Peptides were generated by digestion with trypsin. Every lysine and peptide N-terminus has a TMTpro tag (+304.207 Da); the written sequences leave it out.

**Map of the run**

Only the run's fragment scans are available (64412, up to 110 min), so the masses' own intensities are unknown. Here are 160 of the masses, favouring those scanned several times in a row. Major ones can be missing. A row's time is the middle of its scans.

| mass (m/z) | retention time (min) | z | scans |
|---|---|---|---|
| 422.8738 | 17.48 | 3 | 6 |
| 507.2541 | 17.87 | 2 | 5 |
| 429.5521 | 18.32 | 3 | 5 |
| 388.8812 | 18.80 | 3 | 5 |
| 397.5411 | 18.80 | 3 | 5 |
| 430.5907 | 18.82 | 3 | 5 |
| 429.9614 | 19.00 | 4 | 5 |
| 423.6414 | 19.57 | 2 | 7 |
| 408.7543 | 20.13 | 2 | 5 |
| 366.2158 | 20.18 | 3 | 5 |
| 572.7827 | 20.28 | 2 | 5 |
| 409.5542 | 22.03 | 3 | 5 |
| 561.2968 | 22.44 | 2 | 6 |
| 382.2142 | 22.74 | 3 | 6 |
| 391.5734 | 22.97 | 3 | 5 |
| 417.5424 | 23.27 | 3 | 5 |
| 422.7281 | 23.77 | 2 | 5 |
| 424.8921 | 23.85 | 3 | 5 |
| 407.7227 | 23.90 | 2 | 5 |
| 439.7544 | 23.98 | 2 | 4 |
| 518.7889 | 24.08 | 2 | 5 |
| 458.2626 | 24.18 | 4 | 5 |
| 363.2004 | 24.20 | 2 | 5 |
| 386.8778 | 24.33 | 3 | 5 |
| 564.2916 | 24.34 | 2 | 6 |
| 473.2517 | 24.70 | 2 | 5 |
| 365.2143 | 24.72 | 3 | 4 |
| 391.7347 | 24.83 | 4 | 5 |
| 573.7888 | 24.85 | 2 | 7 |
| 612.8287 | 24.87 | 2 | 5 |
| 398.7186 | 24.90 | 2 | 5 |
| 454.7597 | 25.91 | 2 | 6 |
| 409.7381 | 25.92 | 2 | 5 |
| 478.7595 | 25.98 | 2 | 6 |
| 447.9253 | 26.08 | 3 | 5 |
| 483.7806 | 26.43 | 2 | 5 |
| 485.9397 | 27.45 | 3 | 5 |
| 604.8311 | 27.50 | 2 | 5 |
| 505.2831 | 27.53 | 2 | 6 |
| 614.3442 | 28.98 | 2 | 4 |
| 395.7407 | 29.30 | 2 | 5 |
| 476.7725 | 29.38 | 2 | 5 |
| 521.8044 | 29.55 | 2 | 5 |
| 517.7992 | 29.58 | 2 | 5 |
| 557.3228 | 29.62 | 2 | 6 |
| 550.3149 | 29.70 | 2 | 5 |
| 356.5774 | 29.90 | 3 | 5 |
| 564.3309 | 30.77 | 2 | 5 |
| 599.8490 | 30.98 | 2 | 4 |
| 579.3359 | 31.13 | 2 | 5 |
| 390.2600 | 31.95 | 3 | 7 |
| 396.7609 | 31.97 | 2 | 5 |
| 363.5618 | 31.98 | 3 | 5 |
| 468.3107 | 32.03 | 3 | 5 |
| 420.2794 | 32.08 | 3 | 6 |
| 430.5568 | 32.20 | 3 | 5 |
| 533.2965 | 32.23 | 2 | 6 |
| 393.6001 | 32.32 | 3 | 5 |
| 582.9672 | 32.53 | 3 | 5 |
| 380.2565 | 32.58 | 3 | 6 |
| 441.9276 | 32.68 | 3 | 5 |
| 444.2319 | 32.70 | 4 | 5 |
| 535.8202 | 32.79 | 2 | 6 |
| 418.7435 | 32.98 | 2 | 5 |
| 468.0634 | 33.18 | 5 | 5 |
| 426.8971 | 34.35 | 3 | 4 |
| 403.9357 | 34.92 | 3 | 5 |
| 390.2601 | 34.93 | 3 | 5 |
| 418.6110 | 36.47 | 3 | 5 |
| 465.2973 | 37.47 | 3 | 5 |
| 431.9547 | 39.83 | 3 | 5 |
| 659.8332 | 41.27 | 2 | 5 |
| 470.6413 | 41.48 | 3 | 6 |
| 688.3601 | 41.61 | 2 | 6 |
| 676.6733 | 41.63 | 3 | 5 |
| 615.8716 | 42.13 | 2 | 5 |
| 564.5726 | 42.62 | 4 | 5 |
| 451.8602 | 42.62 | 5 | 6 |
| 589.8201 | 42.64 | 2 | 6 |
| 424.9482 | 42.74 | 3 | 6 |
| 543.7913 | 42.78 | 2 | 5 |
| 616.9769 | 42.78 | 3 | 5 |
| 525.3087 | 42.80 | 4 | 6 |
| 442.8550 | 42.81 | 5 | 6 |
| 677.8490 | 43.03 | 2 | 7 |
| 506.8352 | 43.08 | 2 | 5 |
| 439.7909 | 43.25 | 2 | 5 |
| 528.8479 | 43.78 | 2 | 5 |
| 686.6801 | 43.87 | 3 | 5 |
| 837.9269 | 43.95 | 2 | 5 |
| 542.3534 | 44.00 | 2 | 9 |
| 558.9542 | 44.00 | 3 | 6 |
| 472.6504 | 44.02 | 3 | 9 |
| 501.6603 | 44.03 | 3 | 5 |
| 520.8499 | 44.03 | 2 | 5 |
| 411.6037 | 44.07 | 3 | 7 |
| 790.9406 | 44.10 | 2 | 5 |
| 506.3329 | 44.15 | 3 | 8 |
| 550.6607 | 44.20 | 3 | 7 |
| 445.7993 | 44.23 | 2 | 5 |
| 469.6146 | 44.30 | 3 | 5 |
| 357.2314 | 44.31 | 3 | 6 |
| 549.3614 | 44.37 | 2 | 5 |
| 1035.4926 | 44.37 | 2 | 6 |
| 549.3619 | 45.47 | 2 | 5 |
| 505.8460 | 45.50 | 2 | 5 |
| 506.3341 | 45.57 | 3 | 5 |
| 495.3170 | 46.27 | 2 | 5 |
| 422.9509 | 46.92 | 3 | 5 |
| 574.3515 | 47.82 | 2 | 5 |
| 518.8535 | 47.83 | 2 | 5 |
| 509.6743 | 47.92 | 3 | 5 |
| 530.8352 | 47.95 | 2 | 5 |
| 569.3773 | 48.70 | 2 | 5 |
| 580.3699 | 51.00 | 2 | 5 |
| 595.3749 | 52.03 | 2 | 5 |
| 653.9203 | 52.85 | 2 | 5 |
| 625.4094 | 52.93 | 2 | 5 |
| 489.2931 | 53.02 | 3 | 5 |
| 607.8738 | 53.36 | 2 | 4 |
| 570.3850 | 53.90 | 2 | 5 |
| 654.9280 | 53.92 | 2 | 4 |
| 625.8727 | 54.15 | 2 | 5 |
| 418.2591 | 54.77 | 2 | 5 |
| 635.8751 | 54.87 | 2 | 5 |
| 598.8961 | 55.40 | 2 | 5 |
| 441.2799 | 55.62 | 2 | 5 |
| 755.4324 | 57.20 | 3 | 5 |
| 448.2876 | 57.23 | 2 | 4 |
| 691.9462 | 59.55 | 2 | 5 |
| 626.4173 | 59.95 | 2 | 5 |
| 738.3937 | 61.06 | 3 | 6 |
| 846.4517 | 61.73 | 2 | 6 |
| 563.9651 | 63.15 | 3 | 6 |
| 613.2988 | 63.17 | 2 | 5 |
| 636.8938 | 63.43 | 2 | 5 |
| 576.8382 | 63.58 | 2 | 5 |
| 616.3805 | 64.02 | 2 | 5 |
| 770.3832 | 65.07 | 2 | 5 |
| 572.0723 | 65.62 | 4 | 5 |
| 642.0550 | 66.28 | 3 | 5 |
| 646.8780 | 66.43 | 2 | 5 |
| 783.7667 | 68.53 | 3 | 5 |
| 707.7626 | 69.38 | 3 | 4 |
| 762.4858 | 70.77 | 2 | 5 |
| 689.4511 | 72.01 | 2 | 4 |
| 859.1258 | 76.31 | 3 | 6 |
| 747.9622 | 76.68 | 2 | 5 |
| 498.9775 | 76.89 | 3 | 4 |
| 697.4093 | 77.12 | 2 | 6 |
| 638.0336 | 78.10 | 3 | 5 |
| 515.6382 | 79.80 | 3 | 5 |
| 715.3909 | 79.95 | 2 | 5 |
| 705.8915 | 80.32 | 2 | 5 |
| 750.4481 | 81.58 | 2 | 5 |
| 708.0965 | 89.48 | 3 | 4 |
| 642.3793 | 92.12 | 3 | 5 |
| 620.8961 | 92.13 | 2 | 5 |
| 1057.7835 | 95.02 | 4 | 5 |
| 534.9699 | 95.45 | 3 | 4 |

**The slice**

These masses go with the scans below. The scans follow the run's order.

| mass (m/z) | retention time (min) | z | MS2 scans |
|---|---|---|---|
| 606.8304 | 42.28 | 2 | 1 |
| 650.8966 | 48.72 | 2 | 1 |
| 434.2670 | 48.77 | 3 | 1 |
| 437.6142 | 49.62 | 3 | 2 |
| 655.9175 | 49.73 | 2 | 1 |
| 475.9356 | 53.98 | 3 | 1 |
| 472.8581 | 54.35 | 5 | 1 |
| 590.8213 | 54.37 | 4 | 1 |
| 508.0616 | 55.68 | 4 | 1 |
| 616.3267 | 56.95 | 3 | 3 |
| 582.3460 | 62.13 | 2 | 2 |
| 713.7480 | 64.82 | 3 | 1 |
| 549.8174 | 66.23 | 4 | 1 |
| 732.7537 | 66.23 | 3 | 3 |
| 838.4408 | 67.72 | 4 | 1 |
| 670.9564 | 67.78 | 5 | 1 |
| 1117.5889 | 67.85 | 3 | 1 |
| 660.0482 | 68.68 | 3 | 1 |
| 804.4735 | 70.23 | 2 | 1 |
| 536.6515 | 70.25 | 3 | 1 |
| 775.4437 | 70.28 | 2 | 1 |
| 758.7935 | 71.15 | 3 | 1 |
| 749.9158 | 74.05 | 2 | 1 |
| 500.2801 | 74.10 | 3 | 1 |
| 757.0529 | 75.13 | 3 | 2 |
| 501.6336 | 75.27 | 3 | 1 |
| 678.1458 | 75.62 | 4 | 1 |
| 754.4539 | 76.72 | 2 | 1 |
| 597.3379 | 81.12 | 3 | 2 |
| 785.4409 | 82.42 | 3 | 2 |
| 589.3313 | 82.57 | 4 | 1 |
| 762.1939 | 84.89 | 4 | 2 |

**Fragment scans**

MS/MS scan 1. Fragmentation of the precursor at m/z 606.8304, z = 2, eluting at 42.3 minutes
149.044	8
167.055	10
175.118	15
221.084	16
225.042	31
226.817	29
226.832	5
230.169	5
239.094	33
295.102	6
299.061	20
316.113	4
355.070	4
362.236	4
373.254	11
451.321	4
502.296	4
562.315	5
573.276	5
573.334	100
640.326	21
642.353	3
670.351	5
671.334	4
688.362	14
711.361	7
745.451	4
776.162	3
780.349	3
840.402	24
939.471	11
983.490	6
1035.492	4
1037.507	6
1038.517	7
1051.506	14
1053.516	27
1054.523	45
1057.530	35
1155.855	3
Ranked matches:
1) GYN[Deamidated]AEVVR (near certain)
Labelled peaks: y1 175.118 | y3 373.254 | y4 502.296 | y5 573.334 | y6 688.362 | b1 362.236 | b3 640.326 | b4 711.361 | b5 840.402 | b6 939.471 | y6-H2O 670.351 | y6-NH3 671.334 | int(N[Deamidated]AE) 316.113

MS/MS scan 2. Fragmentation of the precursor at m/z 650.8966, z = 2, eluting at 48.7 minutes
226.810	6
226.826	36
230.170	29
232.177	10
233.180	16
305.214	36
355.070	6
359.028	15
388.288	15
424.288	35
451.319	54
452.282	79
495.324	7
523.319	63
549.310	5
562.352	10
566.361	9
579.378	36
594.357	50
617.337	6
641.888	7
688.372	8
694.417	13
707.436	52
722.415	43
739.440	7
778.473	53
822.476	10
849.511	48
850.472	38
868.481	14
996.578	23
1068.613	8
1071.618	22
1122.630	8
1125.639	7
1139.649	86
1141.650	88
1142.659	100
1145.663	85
Ranked matches:
1) FAAGAQK (near certain)
Labelled peaks: y1 451.319 | y2 579.378 | y4 707.436 | y5 778.473 | y6 849.511 | b1 452.282 | b2 523.319 | b3 594.357 | b5 722.415 | b6 850.472 | y2-NH3 562.352 | a1 424.288 | a2 495.324 | a3 566.361 | a5 694.417 | a6 822.476 | p-H2O²⁺ 641.888 | whole tag 305.214

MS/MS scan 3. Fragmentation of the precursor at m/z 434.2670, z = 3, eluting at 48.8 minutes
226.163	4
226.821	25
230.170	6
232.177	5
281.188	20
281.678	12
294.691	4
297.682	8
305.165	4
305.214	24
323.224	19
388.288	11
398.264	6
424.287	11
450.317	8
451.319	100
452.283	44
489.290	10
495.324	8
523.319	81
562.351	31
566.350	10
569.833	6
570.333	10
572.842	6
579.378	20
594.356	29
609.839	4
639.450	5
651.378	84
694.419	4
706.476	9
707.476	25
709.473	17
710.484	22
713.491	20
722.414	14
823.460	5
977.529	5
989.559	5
The same neutral mass as scan 2, at another charge and at about the same time. Recurring here: that scan's b1, b2, b3, b5, y1 and y2.
Ranked matches:
1) FAAGAQK (near certain)
Labelled peaks: y1 451.319 | y1²⁺ 226.163 | y2 579.378 | b1 452.283 | b2 523.319 | b3 594.356 | b4 651.378 | b5 722.414 | y2-NH3 562.351 | y2-NH3²⁺ 281.678 | a1 424.287 | a2 495.324 | a5 694.419 | whole tag 305.214

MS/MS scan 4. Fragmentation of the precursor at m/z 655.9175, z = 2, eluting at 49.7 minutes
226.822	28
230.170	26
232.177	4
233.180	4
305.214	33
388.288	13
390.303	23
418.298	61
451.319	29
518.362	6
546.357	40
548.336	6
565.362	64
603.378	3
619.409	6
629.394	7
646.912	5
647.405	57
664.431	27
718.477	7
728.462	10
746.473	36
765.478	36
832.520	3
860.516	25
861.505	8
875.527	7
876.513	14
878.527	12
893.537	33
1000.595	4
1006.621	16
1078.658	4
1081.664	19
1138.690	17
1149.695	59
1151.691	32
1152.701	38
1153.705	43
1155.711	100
Ranked matches:
1) IQTAAAK (toss-up)
Labelled peaks: y1 451.319 | y4 664.431 | y5 765.478 | y6 893.537 | b1 418.298 | b2 546.357 | b3 647.405 | b6 860.516 | y6-H2O 875.527 | y6-NH3 876.513 | b3-H2O 629.394 | a1 390.303 | a2 518.362 | a3 619.409 | a6 832.520 | p-H2O²⁺ 646.912 | whole tag 305.214

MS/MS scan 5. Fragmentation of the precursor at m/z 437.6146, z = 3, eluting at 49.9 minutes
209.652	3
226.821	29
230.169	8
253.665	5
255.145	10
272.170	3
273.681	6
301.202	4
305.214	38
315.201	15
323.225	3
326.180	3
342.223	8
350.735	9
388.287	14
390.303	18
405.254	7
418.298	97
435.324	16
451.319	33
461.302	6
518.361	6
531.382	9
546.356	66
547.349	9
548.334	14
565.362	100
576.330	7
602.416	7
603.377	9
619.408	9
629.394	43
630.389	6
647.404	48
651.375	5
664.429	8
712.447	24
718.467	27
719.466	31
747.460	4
Ranked matches:
1) IQTAAAK (toss-up)
Labelled peaks: y1 451.319 | y4 664.429 | b1 418.298 | b2 546.356 | b3 647.404 | b3-H2O 629.394 | a1 390.303 | a2 518.361 | a3 619.408 | whole tag 305.214

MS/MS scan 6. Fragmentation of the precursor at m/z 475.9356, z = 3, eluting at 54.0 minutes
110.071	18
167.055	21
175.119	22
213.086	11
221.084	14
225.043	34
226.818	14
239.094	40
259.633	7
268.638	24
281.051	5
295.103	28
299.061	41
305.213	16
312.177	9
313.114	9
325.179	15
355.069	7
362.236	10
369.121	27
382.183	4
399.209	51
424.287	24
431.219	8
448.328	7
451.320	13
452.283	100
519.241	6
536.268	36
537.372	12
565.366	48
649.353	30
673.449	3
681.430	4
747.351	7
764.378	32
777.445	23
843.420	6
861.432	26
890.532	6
Ranked matches:
1) FLPN[Deamidated]LHSHR (near certain)
Labelled peaks: y1 175.119 | y2 312.177 | y3 399.209 | y4 536.268 | y4²⁺ 268.638 | y5 649.353 | y5²⁺ 325.179 | y6 764.378 | y7 861.432 | y7²⁺ 431.219 | b1 452.283 | b2 565.366 | b4 777.445 | b5 890.532 | y3-NH3 382.183 | y4-NH3 519.241 | y4-H2O²⁺ 259.633 | y6-NH3 747.351 | y7-H2O 843.420 | a1 424.287 | a2 537.372 | int(PN[Deamidated]) 213.086 | imm. H 110.071 | whole tag 305.213

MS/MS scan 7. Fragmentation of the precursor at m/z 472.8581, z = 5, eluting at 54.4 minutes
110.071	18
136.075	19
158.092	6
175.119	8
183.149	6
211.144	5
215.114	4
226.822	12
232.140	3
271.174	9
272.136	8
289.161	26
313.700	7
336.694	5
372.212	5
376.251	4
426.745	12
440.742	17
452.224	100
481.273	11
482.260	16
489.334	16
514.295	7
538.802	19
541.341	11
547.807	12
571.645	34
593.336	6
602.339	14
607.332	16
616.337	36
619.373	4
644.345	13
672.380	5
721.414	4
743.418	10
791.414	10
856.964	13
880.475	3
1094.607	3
Ranked matches:
1) VHMAHITHPLVGDPVYGGR (near certain)
Labelled peaks: y1 175.119 | y2 232.140 | y3 289.161 | y4 452.224 | b2 541.341 | b2²⁺ 271.174 | b3 672.380 | b3²⁺ 336.694 | b4 743.418 | b4²⁺ 372.212 | b5 880.475 | b5²⁺ 440.742 | b7 1094.607 | b7²⁺ 547.807 | b8²⁺ 616.337 | b10³⁺ 481.273 | b11³⁺ 514.295 | b13²⁺ 856.964 | b13³⁺ 571.645 | y1-NH3 158.092 | y2-NH3 215.114 | y3-NH3 272.136 | b7-H2O²⁺ 538.802 | b8-H2O²⁺ 607.332 | int(PL-CO) 183.149 | int(PL) 211.144 | int(PLVGD) 482.260 | imm. H 110.071 | imm. Y 136.075

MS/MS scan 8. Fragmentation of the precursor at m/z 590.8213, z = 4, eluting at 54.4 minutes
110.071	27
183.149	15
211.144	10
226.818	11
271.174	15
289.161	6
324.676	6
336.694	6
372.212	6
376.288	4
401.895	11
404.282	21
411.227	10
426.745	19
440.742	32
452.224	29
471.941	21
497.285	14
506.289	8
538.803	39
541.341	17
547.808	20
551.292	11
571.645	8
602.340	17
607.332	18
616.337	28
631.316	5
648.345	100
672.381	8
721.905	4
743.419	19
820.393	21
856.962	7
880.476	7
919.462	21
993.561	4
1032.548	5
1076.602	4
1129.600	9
Same neutral mass as scan 7, in a different charge state and at about the same time. Recurring here: scan 7's b5, b5²⁺, b7²⁺, b8²⁺, b13²⁺, b13³⁺, y3 and y4.
Ranked matches:
1) VHMAHITHPLVGDPVYGGR (near certain)
Labelled peaks: y3 289.161 | y4 452.224 | y5 551.292 | y6 648.345 | y6²⁺ 324.676 | y8 820.393 | y9 919.462 | y10 1032.548 | y11 1129.600 | b1 404.282 | b2 541.341 | b2²⁺ 271.174 | b3 672.381 | b3²⁺ 336.694 | b4 743.419 | b4²⁺ 372.212 | b5 880.476 | b5²⁺ 440.742 | b6 993.561 | b6²⁺ 497.285 | b7²⁺ 547.808 | b8²⁺ 616.337 | b8³⁺ 411.227 | b13²⁺ 856.962 | b13³⁺ 571.645 | y6-NH3 631.316 | b7-H2O 1076.602 | b7-H2O²⁺ 538.803 | b8-H2O²⁺ 607.332 | a1 376.288 | int(PL-CO) 183.149 | int(PL) 211.144 | imm. H 110.071

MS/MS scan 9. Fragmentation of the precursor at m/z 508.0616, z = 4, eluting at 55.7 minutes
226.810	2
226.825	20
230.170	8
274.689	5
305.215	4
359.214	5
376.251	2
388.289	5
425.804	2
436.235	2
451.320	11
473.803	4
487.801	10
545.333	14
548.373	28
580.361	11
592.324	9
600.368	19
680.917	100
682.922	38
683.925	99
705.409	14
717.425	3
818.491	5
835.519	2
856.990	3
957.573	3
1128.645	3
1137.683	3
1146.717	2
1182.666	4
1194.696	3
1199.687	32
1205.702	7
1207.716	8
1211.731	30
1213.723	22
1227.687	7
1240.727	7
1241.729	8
Ranked matches:
1) KLYADLHEK (very likely)
Labelled peaks: y1 451.320 | y2 580.361 | y3 717.425 | y3²⁺ 359.214 | b2²⁺ 425.804 | b5²⁺ 600.368 | whole tag 305.215
Probably co-isolated: AESLLRPK (3+), giving y2 548.373 | b3 592.324 | b4 705.409 | b5 818.491 | y7 1146.717

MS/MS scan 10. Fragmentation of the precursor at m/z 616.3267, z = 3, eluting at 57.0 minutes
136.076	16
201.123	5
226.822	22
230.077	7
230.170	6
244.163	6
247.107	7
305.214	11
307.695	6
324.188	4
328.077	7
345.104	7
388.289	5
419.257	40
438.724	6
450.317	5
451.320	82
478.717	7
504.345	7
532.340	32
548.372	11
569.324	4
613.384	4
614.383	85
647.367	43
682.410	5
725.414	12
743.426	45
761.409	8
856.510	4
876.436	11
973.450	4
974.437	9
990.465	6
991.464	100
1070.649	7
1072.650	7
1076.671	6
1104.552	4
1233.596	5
Ranked matches:
1) NLDNDDIEYK (near certain)
Labelled peaks: y1 451.320 | y2 614.383 | y2²⁺ 307.695 | y3 743.426 | y4 856.510 | b1 419.257 | b2 532.340 | b3 647.367 | b4 761.409 | b5 876.436 | b6 991.464 | b7 1104.552 | b8 1233.596 | y3-H2O 725.414 | b6-H2O 973.450 | b6-NH3 974.437 | a2 504.345 | int(DN) 230.077 | int(DND) 345.104 | imm. Y 136.076 | whole tag 305.214

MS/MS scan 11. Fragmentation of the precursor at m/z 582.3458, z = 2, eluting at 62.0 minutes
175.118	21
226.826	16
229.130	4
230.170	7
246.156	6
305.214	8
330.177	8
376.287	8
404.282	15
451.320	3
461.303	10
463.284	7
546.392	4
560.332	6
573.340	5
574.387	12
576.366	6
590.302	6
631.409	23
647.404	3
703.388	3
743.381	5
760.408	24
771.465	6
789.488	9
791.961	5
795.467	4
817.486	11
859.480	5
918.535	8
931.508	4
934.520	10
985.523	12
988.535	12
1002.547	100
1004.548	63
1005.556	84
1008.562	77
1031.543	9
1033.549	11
Ranked matches:
1) VGIGWTAR (near certain)
Labelled peaks: y1 175.118 | y2 246.156 | y5 590.302 | y6 703.388 | y7 760.408 | b1 404.282 | b2 461.303 | b3 574.387 | b4 631.409 | b5 817.486 | b6 918.535 | y2-NH3 229.130 | y3-NH3 330.177 | y7-NH3 743.381 | a1 376.287 | a3 546.392 | a5 789.488 | p-H2O²⁺ 573.340 | whole tag 305.214

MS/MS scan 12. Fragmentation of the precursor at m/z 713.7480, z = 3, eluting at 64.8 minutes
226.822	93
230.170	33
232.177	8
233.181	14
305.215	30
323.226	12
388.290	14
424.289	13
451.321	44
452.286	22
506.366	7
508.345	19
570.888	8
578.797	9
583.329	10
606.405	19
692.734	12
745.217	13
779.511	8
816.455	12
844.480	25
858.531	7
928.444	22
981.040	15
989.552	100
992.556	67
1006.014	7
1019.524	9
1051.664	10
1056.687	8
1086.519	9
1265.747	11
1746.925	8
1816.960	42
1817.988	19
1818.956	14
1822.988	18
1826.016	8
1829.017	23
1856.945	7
Ranked matches:
1) FMETDASLKGK (near certain)
Labelled peaks: y1 451.321 | y2 508.345 | y5²⁺ 570.888 | y6²⁺ 606.405 | y10²⁺ 844.480 | b1 452.286 | b2 583.329 | b5 928.444 | b7 1086.519 | b9²⁺ 816.455 | a1 424.289 | whole tag 305.215

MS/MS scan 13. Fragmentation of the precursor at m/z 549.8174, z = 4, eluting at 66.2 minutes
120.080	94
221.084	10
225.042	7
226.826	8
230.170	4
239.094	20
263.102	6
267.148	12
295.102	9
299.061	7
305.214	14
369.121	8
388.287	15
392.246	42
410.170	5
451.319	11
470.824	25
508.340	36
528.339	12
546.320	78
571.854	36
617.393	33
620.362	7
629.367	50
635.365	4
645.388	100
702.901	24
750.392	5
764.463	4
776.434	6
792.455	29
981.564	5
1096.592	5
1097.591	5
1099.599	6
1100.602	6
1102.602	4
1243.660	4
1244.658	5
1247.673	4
Ranked matches:
1) SPGVFFDSDKGK (near certain)
Labelled peaks: y1 451.319 | y2 508.340 | y3²⁺ 470.824 | y4²⁺ 528.339 | y5²⁺ 571.854 | y6²⁺ 629.367 | y7²⁺ 702.901 | y8²⁺ 776.434 | b1 392.246 | b3 546.320 | b4 645.388 | b5 792.455 | y6-H2O²⁺ 620.362 | a4 617.393 | a5 764.463 | int(FD) 263.102 | int(FFD) 410.170 | int(SDK) 635.365 | int(DSDK) 750.392 | imm. F 120.080 | whole tag 305.214

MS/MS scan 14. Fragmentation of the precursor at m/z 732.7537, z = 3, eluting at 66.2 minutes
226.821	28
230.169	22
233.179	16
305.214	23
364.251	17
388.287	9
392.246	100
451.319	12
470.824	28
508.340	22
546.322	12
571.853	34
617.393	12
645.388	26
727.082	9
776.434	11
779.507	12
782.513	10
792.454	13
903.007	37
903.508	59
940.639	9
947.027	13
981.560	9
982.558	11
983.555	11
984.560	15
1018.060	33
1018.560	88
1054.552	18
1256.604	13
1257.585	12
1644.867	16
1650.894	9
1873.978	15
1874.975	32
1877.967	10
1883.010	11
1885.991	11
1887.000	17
The same neutral mass as scan 13, at another charge and at about the same time. Recurring here: that scan's b3, b4, b5, y1, y2, y3²⁺, y5²⁺ and y8²⁺.
Ranked matches:
1) SPGVFFDSDKGK (near certain)
Labelled peaks: y1 451.319 | y2 508.340 | y3 940.639 | y3²⁺ 470.824 | y5²⁺ 571.853 | y8²⁺ 776.434 | y11²⁺ 903.007 | b1 392.246 | b3 546.322 | b4 645.388 | b5 792.454 | b7 1054.552 | b9 1256.604 | a1 364.251 | a4 617.393 | p-NH3³⁺ 727.082 | whole tag 305.214 | y11²⁺ 13C 903.508

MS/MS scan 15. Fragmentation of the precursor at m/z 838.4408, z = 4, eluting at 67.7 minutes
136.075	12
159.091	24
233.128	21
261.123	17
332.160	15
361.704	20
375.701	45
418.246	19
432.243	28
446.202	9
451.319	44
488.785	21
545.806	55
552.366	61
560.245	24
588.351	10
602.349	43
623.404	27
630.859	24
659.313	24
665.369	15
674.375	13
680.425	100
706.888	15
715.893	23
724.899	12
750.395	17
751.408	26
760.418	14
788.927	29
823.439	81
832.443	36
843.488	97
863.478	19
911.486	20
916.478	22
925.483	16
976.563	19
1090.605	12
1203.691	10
Ranked matches:
1) NHGHIINIGSTAGSWPYAGGNVYGATK (near certain)
Labelled peaks: y1 451.319 | y2 552.366 | y3 623.404 | y4 680.425 | y5 843.488 | y12²⁺ 751.408 | b4 750.395 | b4²⁺ 375.701 | b5 863.478 | b5²⁺ 432.243 | b6 976.563 | b6²⁺ 488.785 | b7 1090.605 | b7²⁺ 545.806 | b8 1203.691 | b8²⁺ 602.349 | b9²⁺ 630.859 | b10²⁺ 674.375 | b11²⁺ 724.899 | b12²⁺ 760.418 | b13²⁺ 788.927 | b14²⁺ 832.443 | b15²⁺ 925.483 | b10-H2O²⁺ 665.369 | b11-H2O²⁺ 715.893 | b14-H2O²⁺ 823.439 | int(PY-CO) 233.128 | int(PY) 261.123 | int(PYA) 332.160 | int(PYAGG) 446.202 | int(PYAGGN) 560.245 | imm. Y 136.075 | imm. W 159.091

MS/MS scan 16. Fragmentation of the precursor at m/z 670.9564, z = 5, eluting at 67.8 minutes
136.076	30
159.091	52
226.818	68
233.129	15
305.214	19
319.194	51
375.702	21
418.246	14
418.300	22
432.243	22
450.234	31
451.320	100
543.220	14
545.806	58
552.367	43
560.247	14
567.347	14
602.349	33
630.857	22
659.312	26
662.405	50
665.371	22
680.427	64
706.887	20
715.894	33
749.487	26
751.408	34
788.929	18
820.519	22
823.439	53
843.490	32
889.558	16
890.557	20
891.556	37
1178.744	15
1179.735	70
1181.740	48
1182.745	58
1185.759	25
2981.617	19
Same neutral mass as scan 15, in a different charge state and at about the same time. Shared peaks include scan 15's b8²⁺, b9²⁺, b13²⁺, y1, y2, y4, y5 and y12²⁺.
Ranked matches:
1) NHGHIINIGSTAGSWPYAGGNVYGATK (very likely)
Labelled peaks: y1 451.320 | y2 552.367 | y4 680.427 | y5 843.490 | y12²⁺ 751.408 | b4²⁺ 375.702 | b5²⁺ 432.243 | b7²⁺ 545.806 | b8²⁺ 602.349 | b9²⁺ 630.857 | b13²⁺ 788.929 | b10-H2O²⁺ 665.371 | b11-H2O²⁺ 715.894 | b14-H2O²⁺ 823.439 | int(PYAGGN) 560.247 | imm. Y 136.076 | imm. W 159.091 | whole tag 305.214

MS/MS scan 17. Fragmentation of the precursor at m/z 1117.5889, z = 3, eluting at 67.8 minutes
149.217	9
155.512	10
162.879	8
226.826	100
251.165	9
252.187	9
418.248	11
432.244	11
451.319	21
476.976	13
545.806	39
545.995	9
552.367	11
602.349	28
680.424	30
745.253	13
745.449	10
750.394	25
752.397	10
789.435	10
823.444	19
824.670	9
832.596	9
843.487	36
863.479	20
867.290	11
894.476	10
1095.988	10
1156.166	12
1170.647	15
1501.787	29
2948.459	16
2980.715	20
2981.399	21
The same neutral mass as scan 16, in a different charge state and at about the same time. Recurring here: that scan's b5²⁺, b7²⁺, b8²⁺, y1, y2, y4 and y5.
Ranked matches:
1) NHGHIINIGSTAGSWPYAGGNVYGATK (very likely)
Labelled peaks: y1 451.319 | y2 552.367 | y4 680.424 | y5 843.487 | y9 1170.647 | y12 1501.787 | b4 750.394 | b5 863.479 | b5²⁺ 432.244 | b7²⁺ 545.806 | b8²⁺ 602.349 | b14-H2O²⁺ 823.444

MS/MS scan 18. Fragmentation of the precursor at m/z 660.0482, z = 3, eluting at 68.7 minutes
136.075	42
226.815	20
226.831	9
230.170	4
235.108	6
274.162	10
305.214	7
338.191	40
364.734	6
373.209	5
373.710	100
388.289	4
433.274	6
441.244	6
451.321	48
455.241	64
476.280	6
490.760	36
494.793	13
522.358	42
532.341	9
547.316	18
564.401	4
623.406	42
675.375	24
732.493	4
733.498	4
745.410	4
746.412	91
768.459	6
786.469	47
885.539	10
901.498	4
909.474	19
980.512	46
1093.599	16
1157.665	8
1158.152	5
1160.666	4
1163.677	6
Ranked matches:
1) NGAQAYALVYTAK (near certain)
Labelled peaks: y1 451.321 | y2 522.358 | y3 623.406 | y4 786.469 | y5 885.539 | b2 476.280 | b3 547.316 | b4 675.375 | b5 746.412 | b6 909.474 | b7 980.512 | b8 1093.599 | y4-H2O 768.459 | int(AY) 235.108 | imm. Y 136.075 | whole tag 305.214

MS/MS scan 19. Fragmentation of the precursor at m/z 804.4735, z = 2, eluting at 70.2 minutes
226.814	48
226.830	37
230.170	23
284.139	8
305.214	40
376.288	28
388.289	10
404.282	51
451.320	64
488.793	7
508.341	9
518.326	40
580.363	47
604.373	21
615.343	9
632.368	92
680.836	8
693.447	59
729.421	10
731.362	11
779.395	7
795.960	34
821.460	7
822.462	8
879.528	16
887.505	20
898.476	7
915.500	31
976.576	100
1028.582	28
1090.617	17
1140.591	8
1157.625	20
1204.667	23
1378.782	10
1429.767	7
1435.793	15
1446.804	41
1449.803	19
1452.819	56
Ranked matches:
1) VNNPWLEK (near certain)
Labelled peaks: y1 451.320 | y2 580.363 | y3 693.447 | y4 879.528 | y5 976.576 | y5²⁺ 488.793 | y6 1090.617 | y7 1204.667 | b1 404.282 | b2 518.326 | b3 632.368 | b4 729.421 | b5 915.500 | b6 1028.582 | b7 1157.625 | b3-NH3 615.343 | b5-NH3 898.476 | b7-NH3 1140.591 | a1 376.288 | a3 604.373 | a5 887.505 | p-NH3²⁺ 795.960 | int(PW) 284.139 | whole tag 305.214

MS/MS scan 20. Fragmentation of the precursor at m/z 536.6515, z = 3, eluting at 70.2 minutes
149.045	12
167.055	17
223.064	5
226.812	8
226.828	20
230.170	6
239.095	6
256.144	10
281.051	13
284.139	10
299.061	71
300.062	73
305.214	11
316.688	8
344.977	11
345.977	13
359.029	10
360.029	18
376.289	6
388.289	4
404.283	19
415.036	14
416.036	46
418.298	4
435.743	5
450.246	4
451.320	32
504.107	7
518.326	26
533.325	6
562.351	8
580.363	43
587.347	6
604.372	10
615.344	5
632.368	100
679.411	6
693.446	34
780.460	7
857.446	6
Same neutral mass as scan 19, in a different charge state and at about the same time. The peaks in common include scan 19's b1, b2, b3, y1, y2 and y3.
Ranked matches:
1) VNNPWLEK (near certain)
Labelled peaks: y1 451.320 | y2 580.363 | y3 693.446 | b1 404.283 | b2 518.326 | b3 632.368 | y2-H2O 562.351 | b3-NH3 615.344 | a1 376.289 | a3 604.372 | whole tag 305.214

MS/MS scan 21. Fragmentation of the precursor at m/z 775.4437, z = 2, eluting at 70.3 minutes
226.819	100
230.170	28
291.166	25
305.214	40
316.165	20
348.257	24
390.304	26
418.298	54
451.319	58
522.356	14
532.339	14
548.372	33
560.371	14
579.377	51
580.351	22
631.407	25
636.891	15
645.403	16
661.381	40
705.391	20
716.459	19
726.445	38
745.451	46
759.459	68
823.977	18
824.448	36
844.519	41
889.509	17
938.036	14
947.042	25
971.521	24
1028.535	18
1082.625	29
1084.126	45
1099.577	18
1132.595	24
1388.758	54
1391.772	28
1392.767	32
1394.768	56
Ranked matches:
1) LNEYFGAK (near certain)
Labelled peaks: y1 451.319 | y2 522.356 | y3 579.377 | y4 726.445 | y5 889.509 | y7 1132.595 | b1 418.298 | b2 532.339 | b3 661.381 | b4 824.448 | b5 971.521 | b6 1028.535 | b7 1099.577 | a1 390.304 | whole tag 305.214

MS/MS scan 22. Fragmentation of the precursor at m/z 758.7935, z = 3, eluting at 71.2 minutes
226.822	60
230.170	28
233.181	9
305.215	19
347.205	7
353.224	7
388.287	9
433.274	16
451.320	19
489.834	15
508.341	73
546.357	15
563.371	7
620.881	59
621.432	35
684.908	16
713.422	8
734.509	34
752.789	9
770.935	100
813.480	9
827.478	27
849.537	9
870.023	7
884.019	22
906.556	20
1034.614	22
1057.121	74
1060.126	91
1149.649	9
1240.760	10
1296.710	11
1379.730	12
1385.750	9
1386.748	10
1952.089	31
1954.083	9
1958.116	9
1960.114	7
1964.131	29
Ranked matches:
1) GALKFDQGDIIGK (near certain)
Labelled peaks: y1 451.320 | y2 508.341 | y3 621.432 | y4 734.509 | y5 849.537 | y6 906.556 | y7 1034.614 | y8 1149.649 | y9 1296.710 | b2 433.274 | b3 546.357 | b4²⁺ 489.834 | b5²⁺ 563.371 | b6 1240.760 | b6²⁺ 620.881 | b7²⁺ 684.908 | b8²⁺ 713.422 | b9²⁺ 770.935 | b10²⁺ 827.478 | b11²⁺ 884.019 | p-H2O³⁺ 752.789 | whole tag 305.215

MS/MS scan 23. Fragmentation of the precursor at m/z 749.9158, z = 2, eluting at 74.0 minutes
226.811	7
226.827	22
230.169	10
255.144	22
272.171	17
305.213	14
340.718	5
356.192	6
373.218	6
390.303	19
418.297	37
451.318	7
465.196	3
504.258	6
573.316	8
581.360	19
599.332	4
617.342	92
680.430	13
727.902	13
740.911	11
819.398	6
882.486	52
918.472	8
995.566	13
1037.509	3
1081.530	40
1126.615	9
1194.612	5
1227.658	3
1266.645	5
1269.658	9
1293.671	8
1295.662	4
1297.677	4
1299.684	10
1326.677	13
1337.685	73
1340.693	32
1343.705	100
Ranked matches:
1) IYVSDIMTPR (near certain)
Labelled peaks: y2 272.171 | y3 373.218 | y4 504.258 | y5 617.342 | y7 819.398 | y8 918.472 | y9 1081.530 | b1 418.297 | b2 581.360 | b3 680.430 | b5 882.486 | b6 995.566 | b7 1126.615 | b8 1227.658 | y2-NH3 255.144 | y3-NH3 356.192 | y5-H2O 599.332 | a1 390.303 | p-H2O²⁺ 740.911 | int(YVSD) 465.196 | whole tag 305.213

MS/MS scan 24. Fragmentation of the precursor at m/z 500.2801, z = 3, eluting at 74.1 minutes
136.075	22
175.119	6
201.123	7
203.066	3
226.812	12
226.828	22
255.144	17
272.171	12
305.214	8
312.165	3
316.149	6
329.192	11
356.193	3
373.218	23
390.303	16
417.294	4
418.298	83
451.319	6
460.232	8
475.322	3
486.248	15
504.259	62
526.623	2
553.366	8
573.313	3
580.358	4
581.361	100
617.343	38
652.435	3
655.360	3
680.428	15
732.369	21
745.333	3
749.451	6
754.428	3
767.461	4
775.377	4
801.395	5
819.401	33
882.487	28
The same neutral mass as scan 23, in a different charge state and at about the same time. Shared peaks include that scan's b2, b3, b5, y2, y3, y4, y5 and y7.
Ranked matches:
1) IYVSDIMTPR (near certain)
Labelled peaks: y1 175.119 | y2 272.171 | y3 373.218 | y4 504.259 | y5 617.343 | y6 732.369 | y7 819.401 | b1 418.298 | b2 581.361 | b3 680.428 | b4 767.461 | b5 882.487 | y2-NH3 255.144 | y3-NH3 356.193 | y4-H2O 486.248 | y7-H2O 801.395 | b4-H2O 749.451 | a1 390.303 | a2 553.366 | a3 652.435 | int(SD) 203.066 | int(SDI) 316.149 | imm. Y 136.075 | whole tag 305.214

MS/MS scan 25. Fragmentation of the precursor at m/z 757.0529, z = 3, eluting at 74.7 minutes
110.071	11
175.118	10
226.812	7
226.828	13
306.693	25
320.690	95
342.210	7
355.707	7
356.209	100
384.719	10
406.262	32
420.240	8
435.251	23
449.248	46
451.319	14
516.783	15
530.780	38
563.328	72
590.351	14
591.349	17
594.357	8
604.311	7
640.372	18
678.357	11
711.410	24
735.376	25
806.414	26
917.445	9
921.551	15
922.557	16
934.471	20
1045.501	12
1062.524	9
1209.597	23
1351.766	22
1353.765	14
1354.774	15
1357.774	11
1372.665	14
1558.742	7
Ranked matches:
1) TPHAWYFQQAGN[Deamidated]GIFAR (near certain)
Labelled peaks: y1 175.118 | y5 563.328 | y6 678.357 | y7 735.376 | y8 806.414 | y9 934.471 | y10 1062.524 | y11 1209.597 | y12 1372.665 | y13 1558.742 | b1 406.262 | b3 640.372 | b3²⁺ 320.690 | b4 711.410 | b4²⁺ 356.209 | b5²⁺ 449.248 | b6²⁺ 530.780 | b7²⁺ 604.311 | y9-NH3 917.445 | y10-NH3 1045.501 | imm. H 110.071

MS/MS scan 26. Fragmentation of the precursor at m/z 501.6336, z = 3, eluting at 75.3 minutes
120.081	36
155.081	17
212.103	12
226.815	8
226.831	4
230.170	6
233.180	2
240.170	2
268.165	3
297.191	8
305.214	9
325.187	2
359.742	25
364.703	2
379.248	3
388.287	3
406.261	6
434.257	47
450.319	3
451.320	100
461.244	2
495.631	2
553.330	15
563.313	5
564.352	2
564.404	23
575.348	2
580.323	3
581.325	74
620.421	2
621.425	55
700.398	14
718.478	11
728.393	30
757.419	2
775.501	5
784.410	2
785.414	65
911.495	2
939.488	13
Ranked matches:
1) EFFGPGLK (near certain)
Labelled peaks: y1 451.320 | y2 564.404 | y3 621.425 | y4 718.478 | y4²⁺ 359.742 | y5 775.501 | b1 434.257 | b2 581.325 | b3 728.393 | b4 785.414 | b6 939.488 | b2-H2O 563.313 | a1 406.261 | a2 553.330 | a3 700.398 | a4 757.419 | a6 911.495 | p-H2O³⁺ 495.631 | int(GP) 155.081 | int(GPG) 212.103 | int(PGL) 268.165 | int(GPGL) 325.187 | imm. F 120.081 | whole tag 305.214

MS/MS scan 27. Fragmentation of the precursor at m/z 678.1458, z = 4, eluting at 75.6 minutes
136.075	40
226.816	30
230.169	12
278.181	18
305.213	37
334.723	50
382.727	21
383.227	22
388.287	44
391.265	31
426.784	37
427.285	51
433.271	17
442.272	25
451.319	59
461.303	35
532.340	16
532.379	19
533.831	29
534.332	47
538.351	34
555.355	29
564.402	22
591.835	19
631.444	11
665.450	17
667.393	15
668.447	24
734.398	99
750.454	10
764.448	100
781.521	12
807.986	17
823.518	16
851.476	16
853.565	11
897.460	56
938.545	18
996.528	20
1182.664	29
Ranked matches:
1) AGVSDYVVKPFN[Deamidated]SATLK (near certain)
Labelled peaks: y1 451.319 | y2 564.402 | y3 665.450 | y5 823.518 | y6 938.545 | y8 1182.664 | y8²⁺ 591.835 | y9²⁺ 807.986 | b2 433.271 | b3 532.340 | b5 734.398 | b6 897.460 | b7 996.528 | b9²⁺ 764.448 | int(VK) 532.379 | int(VVK) 631.444 | imm. Y 136.075 | whole tag 305.213

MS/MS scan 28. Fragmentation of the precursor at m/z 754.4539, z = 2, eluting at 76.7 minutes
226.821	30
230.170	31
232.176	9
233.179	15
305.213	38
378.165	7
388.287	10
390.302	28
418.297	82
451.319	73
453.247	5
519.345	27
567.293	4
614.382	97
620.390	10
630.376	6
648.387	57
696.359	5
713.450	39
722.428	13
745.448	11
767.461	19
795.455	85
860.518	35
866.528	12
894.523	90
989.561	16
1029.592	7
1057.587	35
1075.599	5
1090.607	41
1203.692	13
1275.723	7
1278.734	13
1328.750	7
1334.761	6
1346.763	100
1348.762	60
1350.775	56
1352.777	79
Ranked matches:
1) LTEFVYK (near certain)
Labelled peaks: y1 451.319 | y2 614.382 | y3 713.450 | y4 860.518 | y5 989.561 | y6 1090.607 | b1 418.297 | b2 519.345 | b3 648.387 | b4 795.455 | b5 894.523 | b6 1057.587 | b3-H2O 630.376 | a1 390.302 | a3 620.390 | a4 767.461 | a5 866.528 | a6 1029.592 | p-H2O²⁺ 745.448 | int(TEF) 378.165 | whole tag 305.213

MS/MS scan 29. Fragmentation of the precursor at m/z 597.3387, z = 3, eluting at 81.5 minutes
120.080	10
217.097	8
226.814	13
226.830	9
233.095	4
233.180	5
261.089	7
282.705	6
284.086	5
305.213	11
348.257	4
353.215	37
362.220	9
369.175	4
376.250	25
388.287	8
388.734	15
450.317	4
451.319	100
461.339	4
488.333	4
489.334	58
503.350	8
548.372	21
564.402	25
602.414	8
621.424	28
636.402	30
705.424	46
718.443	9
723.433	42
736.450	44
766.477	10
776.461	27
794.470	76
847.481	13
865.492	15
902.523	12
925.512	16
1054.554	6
Ranked matches:
1) AIFSAMEN[Deamidated]GLK (near certain)
Labelled peaks: y1 451.319 | y2 564.402 | y2²⁺ 282.705 | y3 621.424 | y4 736.450 | y5 865.492 | b1 376.250 | b2 489.334 | b3 636.402 | b4 723.433 | b5 794.470 | b6 925.512 | b7 1054.554 | y4-H2O 718.443 | y5-H2O 847.481 | b4-H2O 705.424 | b5-H2O 776.461 | a1 348.257 | a2 461.339 | a5 766.477 | int(ME-CO) 233.095 | int(ME) 261.089 | imm. F 120.080 | whole tag 305.213

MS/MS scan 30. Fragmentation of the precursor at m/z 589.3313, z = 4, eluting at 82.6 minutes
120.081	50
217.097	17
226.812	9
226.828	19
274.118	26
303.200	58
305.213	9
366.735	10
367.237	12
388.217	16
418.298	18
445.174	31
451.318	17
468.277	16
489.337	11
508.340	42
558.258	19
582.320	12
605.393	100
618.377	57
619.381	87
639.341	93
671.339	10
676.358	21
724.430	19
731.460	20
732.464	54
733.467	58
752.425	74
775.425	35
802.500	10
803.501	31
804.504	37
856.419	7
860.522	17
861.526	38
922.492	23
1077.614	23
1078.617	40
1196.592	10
Ranked matches:
1) YNGLPSMEILGQAAPGK (near certain)
Labelled peaks: y1 451.318 | y2 508.340 | y3 605.393 | y3²⁺ 303.200 | b1 468.277 | b2 582.320 | b3 639.341 | b4 752.425 | b8 1196.592 | a4 724.430 | int(PSME) 445.174 | int(PSMEI) 558.258 | int(PSMEIL) 671.339 | whole tag 305.213

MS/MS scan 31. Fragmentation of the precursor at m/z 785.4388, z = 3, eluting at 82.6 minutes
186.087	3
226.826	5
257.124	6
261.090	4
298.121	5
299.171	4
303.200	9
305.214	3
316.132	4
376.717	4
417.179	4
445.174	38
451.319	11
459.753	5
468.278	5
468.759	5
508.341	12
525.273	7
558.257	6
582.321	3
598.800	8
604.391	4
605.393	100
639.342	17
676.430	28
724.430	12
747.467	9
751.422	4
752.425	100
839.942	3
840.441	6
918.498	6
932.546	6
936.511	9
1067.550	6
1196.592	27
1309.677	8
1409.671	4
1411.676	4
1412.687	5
The same neutral mass as scan 30, at another charge and at about the same time. Shared peaks include scan 30's b2, b3, b4, b8, y1, y2, y3 and y3²⁺.
Ranked matches:
1) YNGLPSMEILGQAAPGK (near certain)
Labelled peaks: y1 451.319 | y2 508.341 | y3 605.393 | y3²⁺ 303.200 | y4 676.430 | y5 747.467 | y7 932.546 | b1 468.278 | b2 582.321 | b3 639.342 | b4 752.425 | b6 936.511 | b7 1067.550 | b8 1196.592 | b9 1309.677 | b6-H2O 918.498 | a4 724.430 | int(GQ) 186.087 | int(GQA) 257.124 | int(ME) 261.090 | int(PSM-H2O) 298.121 | int(LGQ) 299.171 | int(PSM) 316.132 | int(PSME) 445.174 | int(PSMEI) 558.257 | whole tag 305.214

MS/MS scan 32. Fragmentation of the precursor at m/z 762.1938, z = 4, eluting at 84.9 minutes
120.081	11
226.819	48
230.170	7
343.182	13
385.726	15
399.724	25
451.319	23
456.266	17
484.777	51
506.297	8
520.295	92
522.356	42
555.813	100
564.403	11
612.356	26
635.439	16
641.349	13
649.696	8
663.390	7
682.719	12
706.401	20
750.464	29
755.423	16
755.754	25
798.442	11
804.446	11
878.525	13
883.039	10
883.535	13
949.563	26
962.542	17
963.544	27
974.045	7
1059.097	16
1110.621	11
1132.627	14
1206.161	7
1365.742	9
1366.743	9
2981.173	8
Ranked matches:
1) KADENDIRLPGEVAFFIAK (very likely)
Labelled peaks: y1 451.319 | y2 522.356 | y3 635.439 | y13²⁺ 883.039 | b6²⁺ 641.349 | b12²⁺ 974.045 | b12³⁺ 649.696 | b13³⁺ 682.719 | b14²⁺ 1059.097 | b14³⁺ 706.401 | b15²⁺ 1132.627 | b15³⁺ 755.423 | b16²⁺ 1206.161 | b16³⁺ 804.446 | imm. F 120.081 | b15³⁺ 13C 755.754 | y13²⁺ 13C 883.535
Probably co-isolated: HDAGLLGAALLAQGEKL (3+), giving y2 564.403 | y4 750.464 | b5 798.442 | y5 878.525 | y6 949.563 | b9 1110.621

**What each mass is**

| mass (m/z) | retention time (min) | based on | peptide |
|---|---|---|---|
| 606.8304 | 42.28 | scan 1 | GYN[Deamidated]AEVVR |
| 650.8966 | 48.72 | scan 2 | FAAGAQK |
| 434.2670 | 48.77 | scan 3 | FAAGAQK |
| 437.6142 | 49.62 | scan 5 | IQTAAAK (only a guess) |
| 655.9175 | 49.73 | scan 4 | IQTAAAK (only a guess) |
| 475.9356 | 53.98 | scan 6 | FLPN[Deamidated]LHSHR |
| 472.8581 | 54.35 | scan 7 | VHMAHITHPLVGDPVYGGR |
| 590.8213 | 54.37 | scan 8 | VHMAHITHPLVGDPVYGGR |
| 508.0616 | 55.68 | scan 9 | KLYADLHEK |
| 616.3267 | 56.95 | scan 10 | NLDNDDIEYK |
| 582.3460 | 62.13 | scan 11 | VGIGWTAR |
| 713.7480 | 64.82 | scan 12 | FMETDASLKGK |
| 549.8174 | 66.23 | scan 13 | SPGVFFDSDKGK |
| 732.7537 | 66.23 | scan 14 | SPGVFFDSDKGK |
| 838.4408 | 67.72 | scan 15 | NHGHIINIGSTAGSWPYAGGNVYGATK |
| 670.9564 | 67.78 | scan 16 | NHGHIINIGSTAGSWPYAGGNVYGATK |
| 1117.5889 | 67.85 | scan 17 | NHGHIINIGSTAGSWPYAGGNVYGATK |
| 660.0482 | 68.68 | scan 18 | NGAQAYALVYTAK |
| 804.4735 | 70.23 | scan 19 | VNNPWLEK |
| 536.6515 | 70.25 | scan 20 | VNNPWLEK |
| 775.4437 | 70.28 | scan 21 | LNEYFGAK |
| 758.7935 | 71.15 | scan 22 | GALKFDQGDIIGK |
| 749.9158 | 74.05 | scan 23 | IYVSDIMTPR |
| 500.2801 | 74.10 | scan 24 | IYVSDIMTPR |
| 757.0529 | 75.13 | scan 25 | TPHAWYFQQAGN[Deamidated]GIFAR |
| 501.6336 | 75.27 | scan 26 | EFFGPGLK |
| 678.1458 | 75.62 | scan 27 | AGVSDYVVKPFN[Deamidated]SATLK |
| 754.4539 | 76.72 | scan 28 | LTEFVYK |
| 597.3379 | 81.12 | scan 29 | AIFSAMEN[Deamidated]GLK |
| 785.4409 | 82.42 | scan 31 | YNGLPSMEILGQAAPGK |
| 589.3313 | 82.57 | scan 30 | YNGLPSMEILGQAAPGK |
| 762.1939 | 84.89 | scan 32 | KADENDIRLPGEVAFFIAK |